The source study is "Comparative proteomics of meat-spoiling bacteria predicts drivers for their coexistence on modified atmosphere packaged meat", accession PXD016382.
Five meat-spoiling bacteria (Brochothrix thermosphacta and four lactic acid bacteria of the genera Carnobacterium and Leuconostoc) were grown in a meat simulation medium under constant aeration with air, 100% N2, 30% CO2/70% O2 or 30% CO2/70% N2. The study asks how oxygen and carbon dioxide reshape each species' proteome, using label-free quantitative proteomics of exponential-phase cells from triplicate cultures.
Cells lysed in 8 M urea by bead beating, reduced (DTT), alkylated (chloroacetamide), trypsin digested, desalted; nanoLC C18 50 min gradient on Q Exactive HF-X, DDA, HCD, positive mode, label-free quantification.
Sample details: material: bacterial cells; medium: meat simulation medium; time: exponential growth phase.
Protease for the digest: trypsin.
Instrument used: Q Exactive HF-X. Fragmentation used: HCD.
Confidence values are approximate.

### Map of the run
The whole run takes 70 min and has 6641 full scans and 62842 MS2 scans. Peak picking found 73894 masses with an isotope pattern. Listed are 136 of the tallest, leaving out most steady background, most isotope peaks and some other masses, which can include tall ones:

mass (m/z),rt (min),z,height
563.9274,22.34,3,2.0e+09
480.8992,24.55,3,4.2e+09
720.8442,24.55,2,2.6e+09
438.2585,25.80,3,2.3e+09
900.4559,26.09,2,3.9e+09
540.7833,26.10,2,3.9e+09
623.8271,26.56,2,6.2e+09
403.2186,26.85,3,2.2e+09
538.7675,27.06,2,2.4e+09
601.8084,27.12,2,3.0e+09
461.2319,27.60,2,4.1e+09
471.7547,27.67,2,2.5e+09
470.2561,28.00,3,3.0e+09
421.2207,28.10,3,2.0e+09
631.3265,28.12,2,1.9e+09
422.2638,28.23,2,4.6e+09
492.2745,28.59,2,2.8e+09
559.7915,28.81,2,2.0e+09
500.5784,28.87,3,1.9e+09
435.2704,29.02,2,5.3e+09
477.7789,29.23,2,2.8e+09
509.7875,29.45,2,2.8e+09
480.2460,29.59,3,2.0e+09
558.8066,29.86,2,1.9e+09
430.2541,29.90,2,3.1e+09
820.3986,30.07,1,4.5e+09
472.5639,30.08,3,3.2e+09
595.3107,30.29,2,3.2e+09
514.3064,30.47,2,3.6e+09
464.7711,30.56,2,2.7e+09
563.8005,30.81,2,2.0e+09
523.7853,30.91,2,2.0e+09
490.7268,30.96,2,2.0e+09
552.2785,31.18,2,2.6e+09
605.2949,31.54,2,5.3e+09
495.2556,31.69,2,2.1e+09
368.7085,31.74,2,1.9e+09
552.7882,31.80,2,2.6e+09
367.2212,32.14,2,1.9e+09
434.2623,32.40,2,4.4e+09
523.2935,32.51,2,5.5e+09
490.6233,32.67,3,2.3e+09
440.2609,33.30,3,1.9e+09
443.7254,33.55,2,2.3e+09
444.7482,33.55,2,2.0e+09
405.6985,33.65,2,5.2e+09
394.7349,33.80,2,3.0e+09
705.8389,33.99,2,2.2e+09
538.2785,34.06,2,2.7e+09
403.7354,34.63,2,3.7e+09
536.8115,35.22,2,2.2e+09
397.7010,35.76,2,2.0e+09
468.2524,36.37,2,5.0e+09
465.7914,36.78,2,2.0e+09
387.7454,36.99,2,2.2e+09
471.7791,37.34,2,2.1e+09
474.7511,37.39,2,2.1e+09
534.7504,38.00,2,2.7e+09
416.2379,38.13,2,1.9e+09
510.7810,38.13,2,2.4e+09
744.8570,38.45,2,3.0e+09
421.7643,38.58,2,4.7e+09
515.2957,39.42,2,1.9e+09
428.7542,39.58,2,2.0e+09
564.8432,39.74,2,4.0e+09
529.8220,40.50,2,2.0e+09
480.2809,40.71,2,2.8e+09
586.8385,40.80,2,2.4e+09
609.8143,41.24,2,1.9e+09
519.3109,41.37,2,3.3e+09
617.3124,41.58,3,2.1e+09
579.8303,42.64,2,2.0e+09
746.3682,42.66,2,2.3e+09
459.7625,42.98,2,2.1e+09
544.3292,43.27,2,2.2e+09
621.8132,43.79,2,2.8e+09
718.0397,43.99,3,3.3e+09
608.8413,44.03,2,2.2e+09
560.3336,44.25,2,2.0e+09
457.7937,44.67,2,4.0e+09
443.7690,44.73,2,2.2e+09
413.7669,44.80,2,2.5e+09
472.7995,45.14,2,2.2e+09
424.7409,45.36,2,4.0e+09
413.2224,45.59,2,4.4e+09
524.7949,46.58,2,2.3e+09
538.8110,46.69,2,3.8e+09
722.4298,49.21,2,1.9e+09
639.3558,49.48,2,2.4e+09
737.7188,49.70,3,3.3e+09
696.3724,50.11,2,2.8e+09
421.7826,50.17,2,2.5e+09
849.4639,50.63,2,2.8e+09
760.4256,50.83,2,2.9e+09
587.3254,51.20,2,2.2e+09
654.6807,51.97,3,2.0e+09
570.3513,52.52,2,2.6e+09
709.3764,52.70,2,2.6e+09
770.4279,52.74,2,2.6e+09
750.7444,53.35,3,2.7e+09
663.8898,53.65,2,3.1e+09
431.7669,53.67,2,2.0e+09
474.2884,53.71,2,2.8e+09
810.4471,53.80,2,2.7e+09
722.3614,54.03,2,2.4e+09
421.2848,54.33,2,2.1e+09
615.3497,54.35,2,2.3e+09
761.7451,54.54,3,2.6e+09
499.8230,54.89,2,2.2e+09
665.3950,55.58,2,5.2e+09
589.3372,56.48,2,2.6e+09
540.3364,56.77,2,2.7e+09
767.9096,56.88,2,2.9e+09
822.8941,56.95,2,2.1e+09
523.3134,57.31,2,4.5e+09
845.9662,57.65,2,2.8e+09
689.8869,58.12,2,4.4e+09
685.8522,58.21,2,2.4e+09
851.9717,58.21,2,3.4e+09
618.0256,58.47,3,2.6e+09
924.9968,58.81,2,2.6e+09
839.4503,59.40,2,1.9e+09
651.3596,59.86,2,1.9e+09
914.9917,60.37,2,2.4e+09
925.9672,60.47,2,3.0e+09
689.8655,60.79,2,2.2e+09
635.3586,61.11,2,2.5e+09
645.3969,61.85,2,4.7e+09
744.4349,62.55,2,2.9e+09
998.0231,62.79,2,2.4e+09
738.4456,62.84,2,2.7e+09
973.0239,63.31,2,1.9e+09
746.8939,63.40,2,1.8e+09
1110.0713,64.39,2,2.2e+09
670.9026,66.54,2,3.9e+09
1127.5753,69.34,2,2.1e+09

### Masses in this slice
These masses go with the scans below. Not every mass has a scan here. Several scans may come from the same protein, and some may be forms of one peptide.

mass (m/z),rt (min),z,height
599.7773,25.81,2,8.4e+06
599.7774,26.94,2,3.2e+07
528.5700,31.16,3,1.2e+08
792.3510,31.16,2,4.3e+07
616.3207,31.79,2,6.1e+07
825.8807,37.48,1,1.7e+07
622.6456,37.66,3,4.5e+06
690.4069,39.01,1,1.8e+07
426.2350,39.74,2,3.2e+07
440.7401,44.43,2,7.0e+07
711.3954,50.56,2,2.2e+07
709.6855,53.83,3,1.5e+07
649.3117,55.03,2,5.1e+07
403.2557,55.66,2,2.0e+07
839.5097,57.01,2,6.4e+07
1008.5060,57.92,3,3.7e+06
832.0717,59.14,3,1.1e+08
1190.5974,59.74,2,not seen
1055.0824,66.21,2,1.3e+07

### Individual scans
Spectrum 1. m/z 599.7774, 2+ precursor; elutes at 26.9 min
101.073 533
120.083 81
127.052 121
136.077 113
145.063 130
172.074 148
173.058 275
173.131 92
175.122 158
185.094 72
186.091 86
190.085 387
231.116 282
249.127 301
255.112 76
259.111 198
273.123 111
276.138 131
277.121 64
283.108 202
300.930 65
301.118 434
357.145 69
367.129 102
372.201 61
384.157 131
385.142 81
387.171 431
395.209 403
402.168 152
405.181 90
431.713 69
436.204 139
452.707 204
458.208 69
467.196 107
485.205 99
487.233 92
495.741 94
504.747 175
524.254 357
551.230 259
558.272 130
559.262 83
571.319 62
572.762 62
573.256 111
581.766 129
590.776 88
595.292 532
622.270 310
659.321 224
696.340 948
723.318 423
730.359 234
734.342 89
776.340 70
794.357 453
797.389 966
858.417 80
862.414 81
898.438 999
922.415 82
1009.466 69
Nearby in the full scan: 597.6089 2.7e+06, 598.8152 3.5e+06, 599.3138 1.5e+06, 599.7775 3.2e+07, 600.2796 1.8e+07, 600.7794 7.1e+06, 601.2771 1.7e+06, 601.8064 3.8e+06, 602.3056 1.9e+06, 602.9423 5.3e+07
Peak assignments:
101.07  immonium Q
136.08  immonium Y
145.06  a2
173.06  b2
175.12  y1
186.09  internal GQ
273.12  a3
283.11  b3-H2O
301.12  b3
384.16  b4-H2O
385.14  b4-NH3
395.21  y3
402.17  b4
485.21  b5-H2O
504.75  y9-H2O^2
524.25  y4
590.78  precursor-H2O^2
595.29  y5
696.34  y6
797.39  y7
898.44  y8
1009.47  y9-NH3
Peptide: N[+0.9840]GQTTTAEGYR (confidence 98%)
From: 3D domain-containing protein (RAK27_03570, A0AAW9JQH2)

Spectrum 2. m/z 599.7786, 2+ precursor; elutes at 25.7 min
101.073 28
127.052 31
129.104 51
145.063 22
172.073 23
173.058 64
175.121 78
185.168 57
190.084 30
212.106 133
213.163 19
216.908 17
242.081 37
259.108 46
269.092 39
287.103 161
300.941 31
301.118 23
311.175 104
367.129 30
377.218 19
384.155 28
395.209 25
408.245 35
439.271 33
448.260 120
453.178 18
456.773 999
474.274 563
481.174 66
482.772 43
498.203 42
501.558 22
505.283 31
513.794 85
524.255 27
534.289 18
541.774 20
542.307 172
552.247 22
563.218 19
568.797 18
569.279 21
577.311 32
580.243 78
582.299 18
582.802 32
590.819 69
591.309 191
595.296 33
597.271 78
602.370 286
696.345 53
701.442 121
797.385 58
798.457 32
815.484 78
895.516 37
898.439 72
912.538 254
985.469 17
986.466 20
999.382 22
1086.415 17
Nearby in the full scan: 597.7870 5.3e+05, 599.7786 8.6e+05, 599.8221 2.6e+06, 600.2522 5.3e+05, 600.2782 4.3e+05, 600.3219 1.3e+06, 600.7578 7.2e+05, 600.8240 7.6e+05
The same precursor as scan 1. Recurring here: that scan's b3, y1, y3, y4, y5, y6, y7 and y8.
Peak assignments:
101.07  immonium Q
145.06  a2
173.06  b2
175.12  y1
301.12  b3
384.16  b4-H2O
395.21  y3
524.26  y4
595.30  y5
696.35  y6
797.39  y7
898.44  y8
Peptide: N[+0.9840]GQTTTAEGYR (confidence 85%)
From: 3D domain-containing protein (RAK27_03570, A0AAW9JQH2)

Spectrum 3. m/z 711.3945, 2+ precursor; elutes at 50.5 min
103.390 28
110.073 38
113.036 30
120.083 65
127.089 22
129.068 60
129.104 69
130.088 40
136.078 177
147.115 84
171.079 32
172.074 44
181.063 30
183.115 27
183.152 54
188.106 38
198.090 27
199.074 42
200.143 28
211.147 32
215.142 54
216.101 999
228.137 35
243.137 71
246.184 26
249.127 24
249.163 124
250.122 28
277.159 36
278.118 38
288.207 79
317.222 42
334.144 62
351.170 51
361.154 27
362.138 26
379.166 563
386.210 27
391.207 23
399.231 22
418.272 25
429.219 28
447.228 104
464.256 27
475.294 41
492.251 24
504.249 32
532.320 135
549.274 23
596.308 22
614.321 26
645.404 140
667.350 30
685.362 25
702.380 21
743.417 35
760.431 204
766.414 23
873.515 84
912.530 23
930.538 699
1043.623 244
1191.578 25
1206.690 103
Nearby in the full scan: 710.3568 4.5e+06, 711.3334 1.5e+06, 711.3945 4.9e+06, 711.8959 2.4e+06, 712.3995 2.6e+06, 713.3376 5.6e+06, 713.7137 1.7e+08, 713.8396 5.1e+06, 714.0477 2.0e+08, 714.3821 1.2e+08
Peak assignments:
129.10  y1-H2O
130.09  y1-NH3
136.08  immonium Y
147.12  y1
188.11  a2
198.09  b2-H2O
199.07  b2-NH3
216.10  b2
228.14  internal IGG
246.18  y2
249.16  internal YI-CO
250.12  internal NY-CO
277.16  internal YI
278.12  internal NY
317.22  y3
351.17  a3
361.15  b3-H2O
362.14  b3-NH3
379.17  b3
399.23  internal IGID
418.27  y4
464.26  a4
475.29  y5
492.25  b4
532.32  y6
549.27  b5
645.40  y7
760.43  y8
873.52  y9
912.53  y10-H2O
930.54  y10
1043.62  y11
1206.69  y12
Peptide: TNYIGIDIGGTAVK (confidence 99%)
From: ROK family protein (RAK27_01630, A0AAW9JLD6)

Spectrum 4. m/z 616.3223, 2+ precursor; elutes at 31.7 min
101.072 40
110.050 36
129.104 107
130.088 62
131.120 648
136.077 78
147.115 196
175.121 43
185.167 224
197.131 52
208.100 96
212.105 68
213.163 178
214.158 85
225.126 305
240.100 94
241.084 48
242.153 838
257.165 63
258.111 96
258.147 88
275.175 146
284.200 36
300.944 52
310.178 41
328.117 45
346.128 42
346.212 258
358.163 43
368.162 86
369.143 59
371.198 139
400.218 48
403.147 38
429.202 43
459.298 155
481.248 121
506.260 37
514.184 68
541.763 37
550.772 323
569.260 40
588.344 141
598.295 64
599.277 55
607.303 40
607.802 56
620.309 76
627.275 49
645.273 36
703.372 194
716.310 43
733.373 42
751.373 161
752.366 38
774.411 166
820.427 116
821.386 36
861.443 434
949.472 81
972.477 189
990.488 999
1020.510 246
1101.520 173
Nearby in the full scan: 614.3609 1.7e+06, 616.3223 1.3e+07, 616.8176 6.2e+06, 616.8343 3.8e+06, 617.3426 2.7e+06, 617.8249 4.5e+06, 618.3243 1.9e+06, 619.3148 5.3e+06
Peak assignments:
101.07  immonium Q
129.10  y1-H2O
130.09  y1-NH3
147.12  y1
214.16  a2
225.13  b2-NH3
240.10  internal QE-H2O
242.15  b2
257.17  y2-H2O
258.11  internal QE
258.15  y2-NH3
275.18  y2
346.21  y3
358.16  internal DEL
371.20  b3
429.20  internal ADEL
459.30  y4
550.77  y10-H2O^2
588.34  y5
607.80  precursor-NH3^2
627.28  b6-NH3
703.37  y6
774.41  y7
861.44  y8
972.48  y9-H2O
990.49  y9
1101.52  y10-NH3
Peptide: LQESADELAQK (confidence 99%)
From: 3D domain-containing protein (RAK27_03570, A0AAW9JQH2)

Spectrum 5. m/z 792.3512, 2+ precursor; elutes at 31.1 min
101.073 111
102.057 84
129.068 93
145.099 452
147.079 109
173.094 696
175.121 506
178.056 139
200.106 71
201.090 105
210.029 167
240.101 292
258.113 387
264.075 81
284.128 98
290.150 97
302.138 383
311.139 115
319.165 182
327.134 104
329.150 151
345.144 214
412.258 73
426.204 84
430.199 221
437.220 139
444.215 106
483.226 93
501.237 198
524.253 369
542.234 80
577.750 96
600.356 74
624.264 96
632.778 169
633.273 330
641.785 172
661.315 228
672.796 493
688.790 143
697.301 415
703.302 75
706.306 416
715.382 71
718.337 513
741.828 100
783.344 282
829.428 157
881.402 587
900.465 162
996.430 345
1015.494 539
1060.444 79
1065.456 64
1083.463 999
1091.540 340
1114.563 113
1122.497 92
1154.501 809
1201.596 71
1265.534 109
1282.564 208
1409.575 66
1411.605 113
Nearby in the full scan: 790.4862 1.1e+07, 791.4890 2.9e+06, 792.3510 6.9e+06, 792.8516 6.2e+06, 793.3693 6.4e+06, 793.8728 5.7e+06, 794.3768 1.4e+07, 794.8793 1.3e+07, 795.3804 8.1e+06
Peak assignments:
101.07  immonium Q
102.06  immonium E
145.10  a2
173.09  b2
175.12  y1
200.11  internal QA
201.09  internal AE
240.10  internal EQ-H2O
258.11  internal EQ
284.13  b3-H2O
290.15  y2
302.14  b3
311.14  internal AEQ-H2O
329.15  internal AEQ
430.20  b4
437.22  y3
483.23  b5-H2O
501.24  b5
524.25  y4
542.23  y9^2
577.75  y10^2
632.78  y11-H2O^2
633.27  y11-NH3^2
641.79  y11^2
661.32  y5
697.30  y12-H2O^2
703.30  b7
706.31  y12^2
718.34  y6
741.83  y13^2
783.34  precursor-H2O^2
881.40  y7
996.43  y8
1060.44  b10
1065.46  y9-H2O
1083.46  y9
1154.50  y10
1265.53  y11-NH3
1282.56  y11
1409.58  b13
1411.61  y12
Peptide: TAEQASDYGHSFDR (confidence 99%)
From: Endoribonuclease YbeY (ybeY, A0AAW9JR40)

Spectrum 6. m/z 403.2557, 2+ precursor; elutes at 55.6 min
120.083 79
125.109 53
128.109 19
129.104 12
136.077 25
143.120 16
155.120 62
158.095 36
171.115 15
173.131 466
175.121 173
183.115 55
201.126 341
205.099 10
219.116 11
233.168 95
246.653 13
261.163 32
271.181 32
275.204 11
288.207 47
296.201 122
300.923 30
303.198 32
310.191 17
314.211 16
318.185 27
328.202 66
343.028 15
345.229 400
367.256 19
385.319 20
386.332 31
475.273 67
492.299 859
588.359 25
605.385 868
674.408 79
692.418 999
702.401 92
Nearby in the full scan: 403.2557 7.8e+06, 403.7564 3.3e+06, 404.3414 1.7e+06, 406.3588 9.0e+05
Peak assignments:
120.08  immonium F
143.12  internal GL-CO
158.10  y1-NH3
171.12  internal GL
173.13  a2
175.12  y1
183.12  b2-H2O
201.13  b2
205.10  internal FG
233.17  internal LF-CO
246.65  y4^2
261.16  internal LF
271.18  y2-NH3
288.21  y2
296.20  b3-H2O
303.20  y5^2
314.21  b3
318.19  internal LFG
328.20  y3-NH3
345.23  y3
475.27  y4-NH3
492.30  y4
588.36  y5-NH3
605.39  y5
674.41  y6-H2O
692.42  y6
Peptide: LSLFGLR (confidence 99%)
From: 3D domain-containing protein (RAK27_03570, A0AAW9JQH2)

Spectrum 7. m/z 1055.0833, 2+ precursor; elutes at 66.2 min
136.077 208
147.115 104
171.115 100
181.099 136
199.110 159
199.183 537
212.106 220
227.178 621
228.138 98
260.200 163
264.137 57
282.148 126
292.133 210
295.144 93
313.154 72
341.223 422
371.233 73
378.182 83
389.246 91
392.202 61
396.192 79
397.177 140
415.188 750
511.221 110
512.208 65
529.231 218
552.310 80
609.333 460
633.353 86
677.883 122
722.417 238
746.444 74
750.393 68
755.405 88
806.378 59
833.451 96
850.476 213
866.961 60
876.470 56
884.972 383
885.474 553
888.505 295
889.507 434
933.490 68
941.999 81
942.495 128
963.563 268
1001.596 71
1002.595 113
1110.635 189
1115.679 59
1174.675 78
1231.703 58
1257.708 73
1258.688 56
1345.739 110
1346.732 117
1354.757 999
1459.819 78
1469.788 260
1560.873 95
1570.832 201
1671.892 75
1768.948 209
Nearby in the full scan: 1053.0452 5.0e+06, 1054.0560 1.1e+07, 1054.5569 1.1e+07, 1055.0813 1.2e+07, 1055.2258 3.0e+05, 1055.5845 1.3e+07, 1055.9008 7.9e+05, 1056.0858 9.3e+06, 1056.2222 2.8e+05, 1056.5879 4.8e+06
Peak assignments:
136.08  immonium Y
147.12  y1
171.12  internal IG
181.10  internal PT-H2O
199.11  internal PT
199.18  a2
212.11  internal NP
227.18  b2
228.14  internal LN
260.20  y2
295.14  internal NPT-H2O
313.15  internal NPT
341.22  b3
371.23  y3-H2O
389.25  y3
392.20  internal PFF
415.19  internal PTTD
552.31  y4
609.33  y5
677.88  y11^2
722.42  y6
755.41  b7
833.45  y7-NH3
850.48  y7
884.97  y15^2
885.47  y15^2 iso1
933.49  y16-NH3^2
942.00  y16^2
942.50  y16^2 iso1
963.56  y8
1110.64  y9
1257.71  y10
1354.76  y11
1469.79  y12
1570.83  y13
1671.89  y14
1768.95  y15
Peptide: LLNPTTDPFFLQIGYELK (confidence 99%)
From: 3D domain-containing protein (RAK27_03570, A0AAW9JQH2)

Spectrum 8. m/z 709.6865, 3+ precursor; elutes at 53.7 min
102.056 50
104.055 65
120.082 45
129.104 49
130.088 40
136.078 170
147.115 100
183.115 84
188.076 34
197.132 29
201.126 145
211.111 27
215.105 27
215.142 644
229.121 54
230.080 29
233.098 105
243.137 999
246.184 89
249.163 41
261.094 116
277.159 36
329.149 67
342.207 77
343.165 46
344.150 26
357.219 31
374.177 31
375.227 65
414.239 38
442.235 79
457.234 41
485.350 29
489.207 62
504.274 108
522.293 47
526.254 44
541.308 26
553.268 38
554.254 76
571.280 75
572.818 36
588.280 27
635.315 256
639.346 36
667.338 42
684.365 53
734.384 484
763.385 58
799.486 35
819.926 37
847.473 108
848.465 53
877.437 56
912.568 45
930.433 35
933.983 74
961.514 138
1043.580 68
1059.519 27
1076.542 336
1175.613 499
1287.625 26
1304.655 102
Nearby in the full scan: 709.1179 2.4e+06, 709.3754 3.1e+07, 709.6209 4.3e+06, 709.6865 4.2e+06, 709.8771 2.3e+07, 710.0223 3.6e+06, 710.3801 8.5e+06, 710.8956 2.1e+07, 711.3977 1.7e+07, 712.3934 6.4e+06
Peak assignments:
102.06  immonium E
104.06  immonium M
120.08  immonium F
129.10  y1-H2O
130.09  y1-NH3
147.12  y1
233.10  a2
261.09  b2
374.18  b3
489.21  b4
763.39  y13^2
819.93  y14^2
877.44  y15^2
933.98  y16^2
Peptide: MELDLFDETGKITEEQTK (confidence 90%)
From: Endoribonuclease YbeY (ybeY, A0AAW9JR40)
Likely also present: IEVDNIVMEEVK [z=2] - b2 243.14, y2 246.18, b3 342.21, y3 375.23, b4 457.23, y4 504.27, b5 571.28, y5 635.32, b6 684.37, y6 734.38, y7 847.47, y8 961.51, y9 1076.54, y10 1175.61, y11 1304.66

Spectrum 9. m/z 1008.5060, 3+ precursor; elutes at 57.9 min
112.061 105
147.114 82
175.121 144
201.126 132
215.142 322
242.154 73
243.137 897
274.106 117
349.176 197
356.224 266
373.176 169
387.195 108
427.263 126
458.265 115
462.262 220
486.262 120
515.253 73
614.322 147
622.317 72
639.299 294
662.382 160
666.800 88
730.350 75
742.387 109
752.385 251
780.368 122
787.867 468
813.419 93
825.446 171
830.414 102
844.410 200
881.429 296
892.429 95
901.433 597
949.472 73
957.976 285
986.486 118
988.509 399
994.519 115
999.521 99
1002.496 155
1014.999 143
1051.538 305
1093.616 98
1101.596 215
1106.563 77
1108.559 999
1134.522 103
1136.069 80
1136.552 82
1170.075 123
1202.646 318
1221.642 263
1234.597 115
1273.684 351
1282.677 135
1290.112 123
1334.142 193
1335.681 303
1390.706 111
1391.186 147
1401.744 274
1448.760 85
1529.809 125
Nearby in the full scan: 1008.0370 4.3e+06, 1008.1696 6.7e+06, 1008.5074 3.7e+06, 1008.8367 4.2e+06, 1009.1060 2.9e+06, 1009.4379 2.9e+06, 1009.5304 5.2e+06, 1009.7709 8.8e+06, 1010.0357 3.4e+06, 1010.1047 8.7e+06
Peak assignments: none
Peptide: unknown

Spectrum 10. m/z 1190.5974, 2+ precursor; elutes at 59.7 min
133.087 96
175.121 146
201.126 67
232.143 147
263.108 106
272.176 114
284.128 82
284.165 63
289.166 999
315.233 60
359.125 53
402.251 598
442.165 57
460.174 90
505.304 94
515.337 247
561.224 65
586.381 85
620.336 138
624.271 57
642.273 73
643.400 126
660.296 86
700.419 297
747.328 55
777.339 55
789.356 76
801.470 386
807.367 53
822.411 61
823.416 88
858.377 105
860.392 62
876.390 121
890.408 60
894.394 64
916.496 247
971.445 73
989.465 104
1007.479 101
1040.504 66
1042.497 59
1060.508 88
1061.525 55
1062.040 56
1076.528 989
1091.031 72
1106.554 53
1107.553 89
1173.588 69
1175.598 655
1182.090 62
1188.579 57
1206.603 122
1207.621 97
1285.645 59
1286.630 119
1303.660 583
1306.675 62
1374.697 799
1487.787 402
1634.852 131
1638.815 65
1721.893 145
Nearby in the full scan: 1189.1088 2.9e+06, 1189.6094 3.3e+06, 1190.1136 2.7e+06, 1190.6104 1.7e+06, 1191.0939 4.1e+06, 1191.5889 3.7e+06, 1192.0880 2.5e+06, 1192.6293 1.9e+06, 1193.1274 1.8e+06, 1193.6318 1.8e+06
Peak assignments:
175.12  y1
201.13  b2
232.14  y2
284.17  b3-H2O
289.17  y3
402.25  y4
515.34  y5
643.40  y7
700.42  y8
801.47  y9
876.39  b9-NH3
916.50  y10
989.47  b10-NH3
1060.51  b11-NH3
1076.53  y11
1175.60  y12
1182.09  precursor-NH3^2
1188.58  b12-NH3
1285.65  y13-H2O
1303.66  y13
1374.70  y14
1487.79  y15
1634.85  y16
1721.89  y17
Peptide: VTTGNGESFLAQVC[+57.0215]DTGGAIIGGR (confidence 99%)
From: 3D domain-containing protein (RAK27_03570, A0AAW9JQH2)

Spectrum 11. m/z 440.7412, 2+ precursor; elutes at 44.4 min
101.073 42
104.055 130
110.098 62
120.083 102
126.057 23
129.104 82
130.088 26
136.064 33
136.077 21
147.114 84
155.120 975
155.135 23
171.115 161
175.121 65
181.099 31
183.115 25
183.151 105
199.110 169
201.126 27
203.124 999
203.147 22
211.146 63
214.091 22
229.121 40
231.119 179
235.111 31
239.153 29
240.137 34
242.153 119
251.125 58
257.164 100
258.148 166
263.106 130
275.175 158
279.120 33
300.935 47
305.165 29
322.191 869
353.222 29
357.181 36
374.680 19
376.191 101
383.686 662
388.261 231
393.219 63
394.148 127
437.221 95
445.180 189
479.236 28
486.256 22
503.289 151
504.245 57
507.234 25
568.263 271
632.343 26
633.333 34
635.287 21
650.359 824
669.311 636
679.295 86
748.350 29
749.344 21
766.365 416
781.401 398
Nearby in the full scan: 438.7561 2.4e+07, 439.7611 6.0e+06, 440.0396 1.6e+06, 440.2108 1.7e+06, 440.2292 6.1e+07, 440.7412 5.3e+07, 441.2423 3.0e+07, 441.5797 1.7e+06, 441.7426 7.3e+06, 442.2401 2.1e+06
Peak assignments:
101.07  immonium Q
104.06  immonium M
120.08  immonium F
129.10  y1-H2O
130.09  y1-NH3
147.11  y1
203.12  a2
231.12  b2
257.16  y2-H2O
258.15  y2-NH3
275.18  y2
357.18  internal DLQ
376.19  internal FDL
388.26  y3
394.15  internal MFD
503.29  y4
507.23  internal MFDL
632.34  y5-H2O
633.33  y5-NH3
650.36  y5
781.40  y6
Peptide: VMFDLQK (confidence 99%)
From: Endoribonuclease YbeY (ybeY, A0AAW9JR40)
Likely also present: IPTMDFR [z=2] - y1 175.12, b2 211.15, y2 322.19, y3 437.22, y4 568.26, y5 669.31, y6 766.37

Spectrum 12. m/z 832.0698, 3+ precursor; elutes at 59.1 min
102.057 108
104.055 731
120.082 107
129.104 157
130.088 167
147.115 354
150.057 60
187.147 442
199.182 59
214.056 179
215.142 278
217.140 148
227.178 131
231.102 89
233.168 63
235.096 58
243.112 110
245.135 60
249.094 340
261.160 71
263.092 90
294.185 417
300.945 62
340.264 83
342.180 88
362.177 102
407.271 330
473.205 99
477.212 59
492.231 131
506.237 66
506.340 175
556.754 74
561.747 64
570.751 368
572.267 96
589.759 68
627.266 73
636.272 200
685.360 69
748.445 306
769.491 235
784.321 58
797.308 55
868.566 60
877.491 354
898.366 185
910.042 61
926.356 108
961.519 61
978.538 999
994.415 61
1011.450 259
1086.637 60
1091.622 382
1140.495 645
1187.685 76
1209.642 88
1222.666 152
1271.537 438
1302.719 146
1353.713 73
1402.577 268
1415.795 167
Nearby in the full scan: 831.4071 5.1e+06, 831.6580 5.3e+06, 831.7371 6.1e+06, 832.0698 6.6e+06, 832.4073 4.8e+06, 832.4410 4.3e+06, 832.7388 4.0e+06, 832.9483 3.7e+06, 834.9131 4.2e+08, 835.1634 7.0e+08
Peak assignments: none
Peptide: unknown

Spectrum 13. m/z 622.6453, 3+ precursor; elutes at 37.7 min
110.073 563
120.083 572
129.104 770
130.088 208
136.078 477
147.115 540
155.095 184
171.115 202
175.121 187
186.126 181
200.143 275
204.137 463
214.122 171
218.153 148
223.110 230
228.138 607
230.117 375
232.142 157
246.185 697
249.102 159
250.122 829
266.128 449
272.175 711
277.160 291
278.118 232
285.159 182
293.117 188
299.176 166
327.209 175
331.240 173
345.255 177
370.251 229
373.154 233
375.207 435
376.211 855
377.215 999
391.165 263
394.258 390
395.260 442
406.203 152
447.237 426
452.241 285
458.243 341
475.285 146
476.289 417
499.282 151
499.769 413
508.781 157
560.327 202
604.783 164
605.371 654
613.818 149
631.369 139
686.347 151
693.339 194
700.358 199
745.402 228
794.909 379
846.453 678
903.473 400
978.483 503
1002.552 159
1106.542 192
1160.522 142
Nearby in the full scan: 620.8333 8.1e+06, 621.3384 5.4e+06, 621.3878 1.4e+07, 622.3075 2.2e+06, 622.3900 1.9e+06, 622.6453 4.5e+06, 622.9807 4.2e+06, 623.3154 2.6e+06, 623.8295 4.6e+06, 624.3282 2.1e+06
Peak assignments:
129.10  y1-H2O
130.09  y1-NH3
136.08  immonium Y
147.12  y1
186.13  y2-H2O
204.14  y2
250.12  a2
278.12  b2
452.24  y8^2
508.78  y9^2
693.34  y6
794.91  y14^2
903.47  y8
Peptide: NYAEEKDIPLKDMDGK (confidence 90%)
From: ROK family protein (RAK27_01630, A0AAW9JLD6)
Likely also present: LGAGVTNAIGTGGR [z=2] - b2 171.12, y1 175.12, y2 232.14, b4 299.18, y5 447.24, y8 745.40, y9 846.45, y11 1002.55

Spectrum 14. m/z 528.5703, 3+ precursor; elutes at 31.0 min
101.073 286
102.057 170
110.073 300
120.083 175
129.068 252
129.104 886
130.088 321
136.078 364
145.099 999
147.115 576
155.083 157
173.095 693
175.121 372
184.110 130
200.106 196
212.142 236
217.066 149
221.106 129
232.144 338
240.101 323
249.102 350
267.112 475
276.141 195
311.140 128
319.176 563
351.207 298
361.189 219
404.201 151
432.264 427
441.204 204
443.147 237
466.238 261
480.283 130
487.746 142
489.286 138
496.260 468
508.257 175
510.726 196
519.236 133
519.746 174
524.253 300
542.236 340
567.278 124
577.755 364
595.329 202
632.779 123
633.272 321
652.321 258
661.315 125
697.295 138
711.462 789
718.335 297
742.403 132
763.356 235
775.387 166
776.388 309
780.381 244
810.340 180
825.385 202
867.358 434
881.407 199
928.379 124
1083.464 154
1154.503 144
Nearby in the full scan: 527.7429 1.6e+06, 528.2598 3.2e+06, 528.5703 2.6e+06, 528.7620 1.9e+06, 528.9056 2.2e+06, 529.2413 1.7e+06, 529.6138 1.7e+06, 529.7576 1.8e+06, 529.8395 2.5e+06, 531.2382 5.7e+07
The same neutral mass as scan 5, in a different charge state and at about the same time. Recurring here: that scan's y4, y5, y6, y7, y9, y9^2, y10 and y10^2.
Peak assignments:
101.07  immonium Q
102.06  immonium E
110.07  immonium H
120.08  immonium F
136.08  immonium Y
145.10  a2
155.08  b2-H2O
173.10  b2
175.12  y1
441.20  y7^2
524.25  y4
542.24  y9^2
577.76  y10^2
632.78  y11-H2O^2
633.27  y11-NH3^2
661.32  y5
697.30  y12-H2O^2
718.34  y6
881.41  y7
1083.46  y9
1154.50  y10
Peptide: TAEQASDYGHSFDR (confidence 99%)
From: Endoribonuclease YbeY (ybeY, A0AAW9JR40)

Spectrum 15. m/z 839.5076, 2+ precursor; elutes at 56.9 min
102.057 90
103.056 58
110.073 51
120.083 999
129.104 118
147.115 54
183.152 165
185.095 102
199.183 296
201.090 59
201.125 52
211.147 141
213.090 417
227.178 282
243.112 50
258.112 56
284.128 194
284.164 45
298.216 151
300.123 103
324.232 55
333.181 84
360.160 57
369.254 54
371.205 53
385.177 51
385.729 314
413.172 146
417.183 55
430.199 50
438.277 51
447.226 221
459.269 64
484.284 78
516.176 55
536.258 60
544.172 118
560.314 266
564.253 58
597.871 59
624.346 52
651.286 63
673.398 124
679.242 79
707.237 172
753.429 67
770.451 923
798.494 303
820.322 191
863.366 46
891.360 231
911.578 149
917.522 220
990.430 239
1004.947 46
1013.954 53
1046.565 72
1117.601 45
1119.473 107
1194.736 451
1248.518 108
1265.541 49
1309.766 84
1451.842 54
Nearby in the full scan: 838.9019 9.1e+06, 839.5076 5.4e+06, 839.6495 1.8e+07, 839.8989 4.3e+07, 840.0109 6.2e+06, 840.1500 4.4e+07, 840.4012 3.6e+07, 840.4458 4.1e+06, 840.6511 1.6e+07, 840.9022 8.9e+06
Peak assignments:
199.18  a2
227.18  b2
258.11  internal AAD
284.13  internal ADP
284.16  internal PSV
298.22  b3
300.12  internal DPS
324.23  internal LPL
369.25  b4
438.28  internal LPLN
484.28  b5
597.87  y11^2
798.49  y7
911.58  y8
1194.74  y11
1309.77  y12
1451.84  y14
Peptide: IIAADPSVLPLNTVVR (confidence 90%)
From: 3D domain-containing protein (RAK27_03570, A0AAW9JQH2)

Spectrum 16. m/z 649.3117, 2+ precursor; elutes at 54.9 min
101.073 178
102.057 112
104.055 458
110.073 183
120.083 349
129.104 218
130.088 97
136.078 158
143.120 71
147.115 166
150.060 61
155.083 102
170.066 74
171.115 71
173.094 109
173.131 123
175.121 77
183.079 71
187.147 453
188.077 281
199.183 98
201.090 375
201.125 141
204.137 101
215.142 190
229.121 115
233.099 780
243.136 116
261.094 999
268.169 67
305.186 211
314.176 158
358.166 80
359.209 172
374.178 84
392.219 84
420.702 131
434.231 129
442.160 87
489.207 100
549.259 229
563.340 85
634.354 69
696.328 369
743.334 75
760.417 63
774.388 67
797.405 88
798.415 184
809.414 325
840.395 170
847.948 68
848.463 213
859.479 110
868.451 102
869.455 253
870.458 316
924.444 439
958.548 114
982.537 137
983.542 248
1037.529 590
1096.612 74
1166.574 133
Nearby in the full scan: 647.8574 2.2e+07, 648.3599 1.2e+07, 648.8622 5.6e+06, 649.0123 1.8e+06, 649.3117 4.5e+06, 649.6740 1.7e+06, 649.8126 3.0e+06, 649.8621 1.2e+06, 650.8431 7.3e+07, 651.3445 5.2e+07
Against scan 8, the neutral mass is about 829.43 Da lighter. Shared peaks include that scan's b2, b3, b4 and y1.
Peak assignments:
102.06  immonium E
104.06  immonium M
120.08  immonium F
129.10  y1-H2O
130.09  y1-NH3
147.12  y1
204.14  y2
215.14  internal EL-CO
233.10  a2
243.14  internal EL
261.09  b2
305.19  y3
358.17  internal ELD
374.18  b3
434.23  y4
489.21  b4
549.26  y5
696.33  y6
809.41  y7
924.44  y8
1037.53  y9
1166.57  y10
Peptide: MELDLFDETGK (confidence 99%)
From: Endoribonuclease YbeY (ybeY, A0AAW9JR40)
Likely also present: IDRFDIVVFPGPDDPSR [z=3] - y1 175.12, b2 229.12, y3 359.21, y8 840.40, b7 859.48, b8 958.55

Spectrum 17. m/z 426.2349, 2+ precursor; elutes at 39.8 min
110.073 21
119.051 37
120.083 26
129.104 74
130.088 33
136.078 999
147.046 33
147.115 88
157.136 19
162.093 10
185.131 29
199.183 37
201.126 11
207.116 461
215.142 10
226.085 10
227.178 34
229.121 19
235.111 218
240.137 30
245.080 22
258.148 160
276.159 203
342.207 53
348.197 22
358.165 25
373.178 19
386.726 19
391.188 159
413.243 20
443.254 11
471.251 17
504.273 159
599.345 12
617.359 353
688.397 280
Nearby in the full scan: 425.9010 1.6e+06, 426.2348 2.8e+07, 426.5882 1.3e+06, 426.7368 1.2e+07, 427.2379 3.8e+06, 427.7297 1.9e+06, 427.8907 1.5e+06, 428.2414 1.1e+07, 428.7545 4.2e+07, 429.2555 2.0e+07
Peak assignments:
129.10  y1-H2O
130.09  y1-NH3
136.08  immonium Y
147.12  y1
157.14  internal AL-CO
185.13  internal AL
199.18  internal LL-CO
201.13  internal LD-CO
207.12  a2
227.18  internal LL
229.12  internal LD
235.11  b2
245.08  internal DE
258.15  y2-H2O
276.16  y2
342.21  internal LLD
348.20  b3
358.17  internal LDE
373.18  y3-H2O
391.19  y3
413.24  internal ALLD
471.25  internal LLDE
504.27  y4
599.35  y5-H2O
617.36  y5
688.40  y6
Peptide: YALLDEK (confidence 99%)
From: ROK family protein (RAK27_01630, A0AAW9JLD6)

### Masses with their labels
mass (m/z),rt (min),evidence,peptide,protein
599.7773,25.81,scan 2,N[+0.9840]GQTTTAEGYR,3D domain-containing protein (A0AAW9JQH2)
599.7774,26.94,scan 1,N[+0.9840]GQTTTAEGYR,3D domain-containing protein (A0AAW9JQH2)
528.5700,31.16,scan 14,TAEQASDYGHSFDR,ybeY
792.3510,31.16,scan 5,TAEQASDYGHSFDR,ybeY
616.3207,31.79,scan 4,LQESADELAQK,3D domain-containing protein (A0AAW9JQH2)
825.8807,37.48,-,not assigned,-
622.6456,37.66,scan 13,NYAEEKDIPLKDMDGK,ROK family protein (A0AAW9JLD6)
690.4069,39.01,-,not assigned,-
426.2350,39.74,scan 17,YALLDEK,ROK family protein (A0AAW9JLD6)
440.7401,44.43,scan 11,VMFDLQK,ybeY
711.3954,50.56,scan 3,TNYIGIDIGGTAVK,ROK family protein (A0AAW9JLD6)
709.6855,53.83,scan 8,MELDLFDETGKITEEQTK,ybeY
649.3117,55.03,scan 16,MELDLFDETGK,ybeY
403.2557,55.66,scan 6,LSLFGLR,3D domain-containing protein (A0AAW9JQH2)
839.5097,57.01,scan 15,IIAADPSVLPLNTVVR,3D domain-containing protein (A0AAW9JQH2)
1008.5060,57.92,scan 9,not assigned,-
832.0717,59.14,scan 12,not assigned,-
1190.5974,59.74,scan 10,VTTGNGESFLAQVC[+57.0215]DTGGAIIGGR,3D domain-containing protein (A0AAW9JQH2)
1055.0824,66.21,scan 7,LLNPTTDPFFLQIGYELK,3D domain-containing protein (A0AAW9JQH2)

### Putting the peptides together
- Scans 1, 2, 4, 6, 7, 10 and 15: 6 peptides of 3D domain-containing protein (RAK27_03570, A0AAW9JQH2). These scans cover residues 19-25, 63-91 and 170-220 of its 244 residues.
- Scans 3, 13 and 17: 3 peptides of ROK family protein (RAK27_01630, A0AAW9JLD6). These scans cover residues 2-22 and 183-198 of its 300 residues.
- Scans 5, 8, 11, 14 and 16: 4 peptides of Endoribonuclease YbeY (ybeY, A0AAW9JR40). These scans cover residues 1-18, 103-116 and 142-148 of its 158 residues.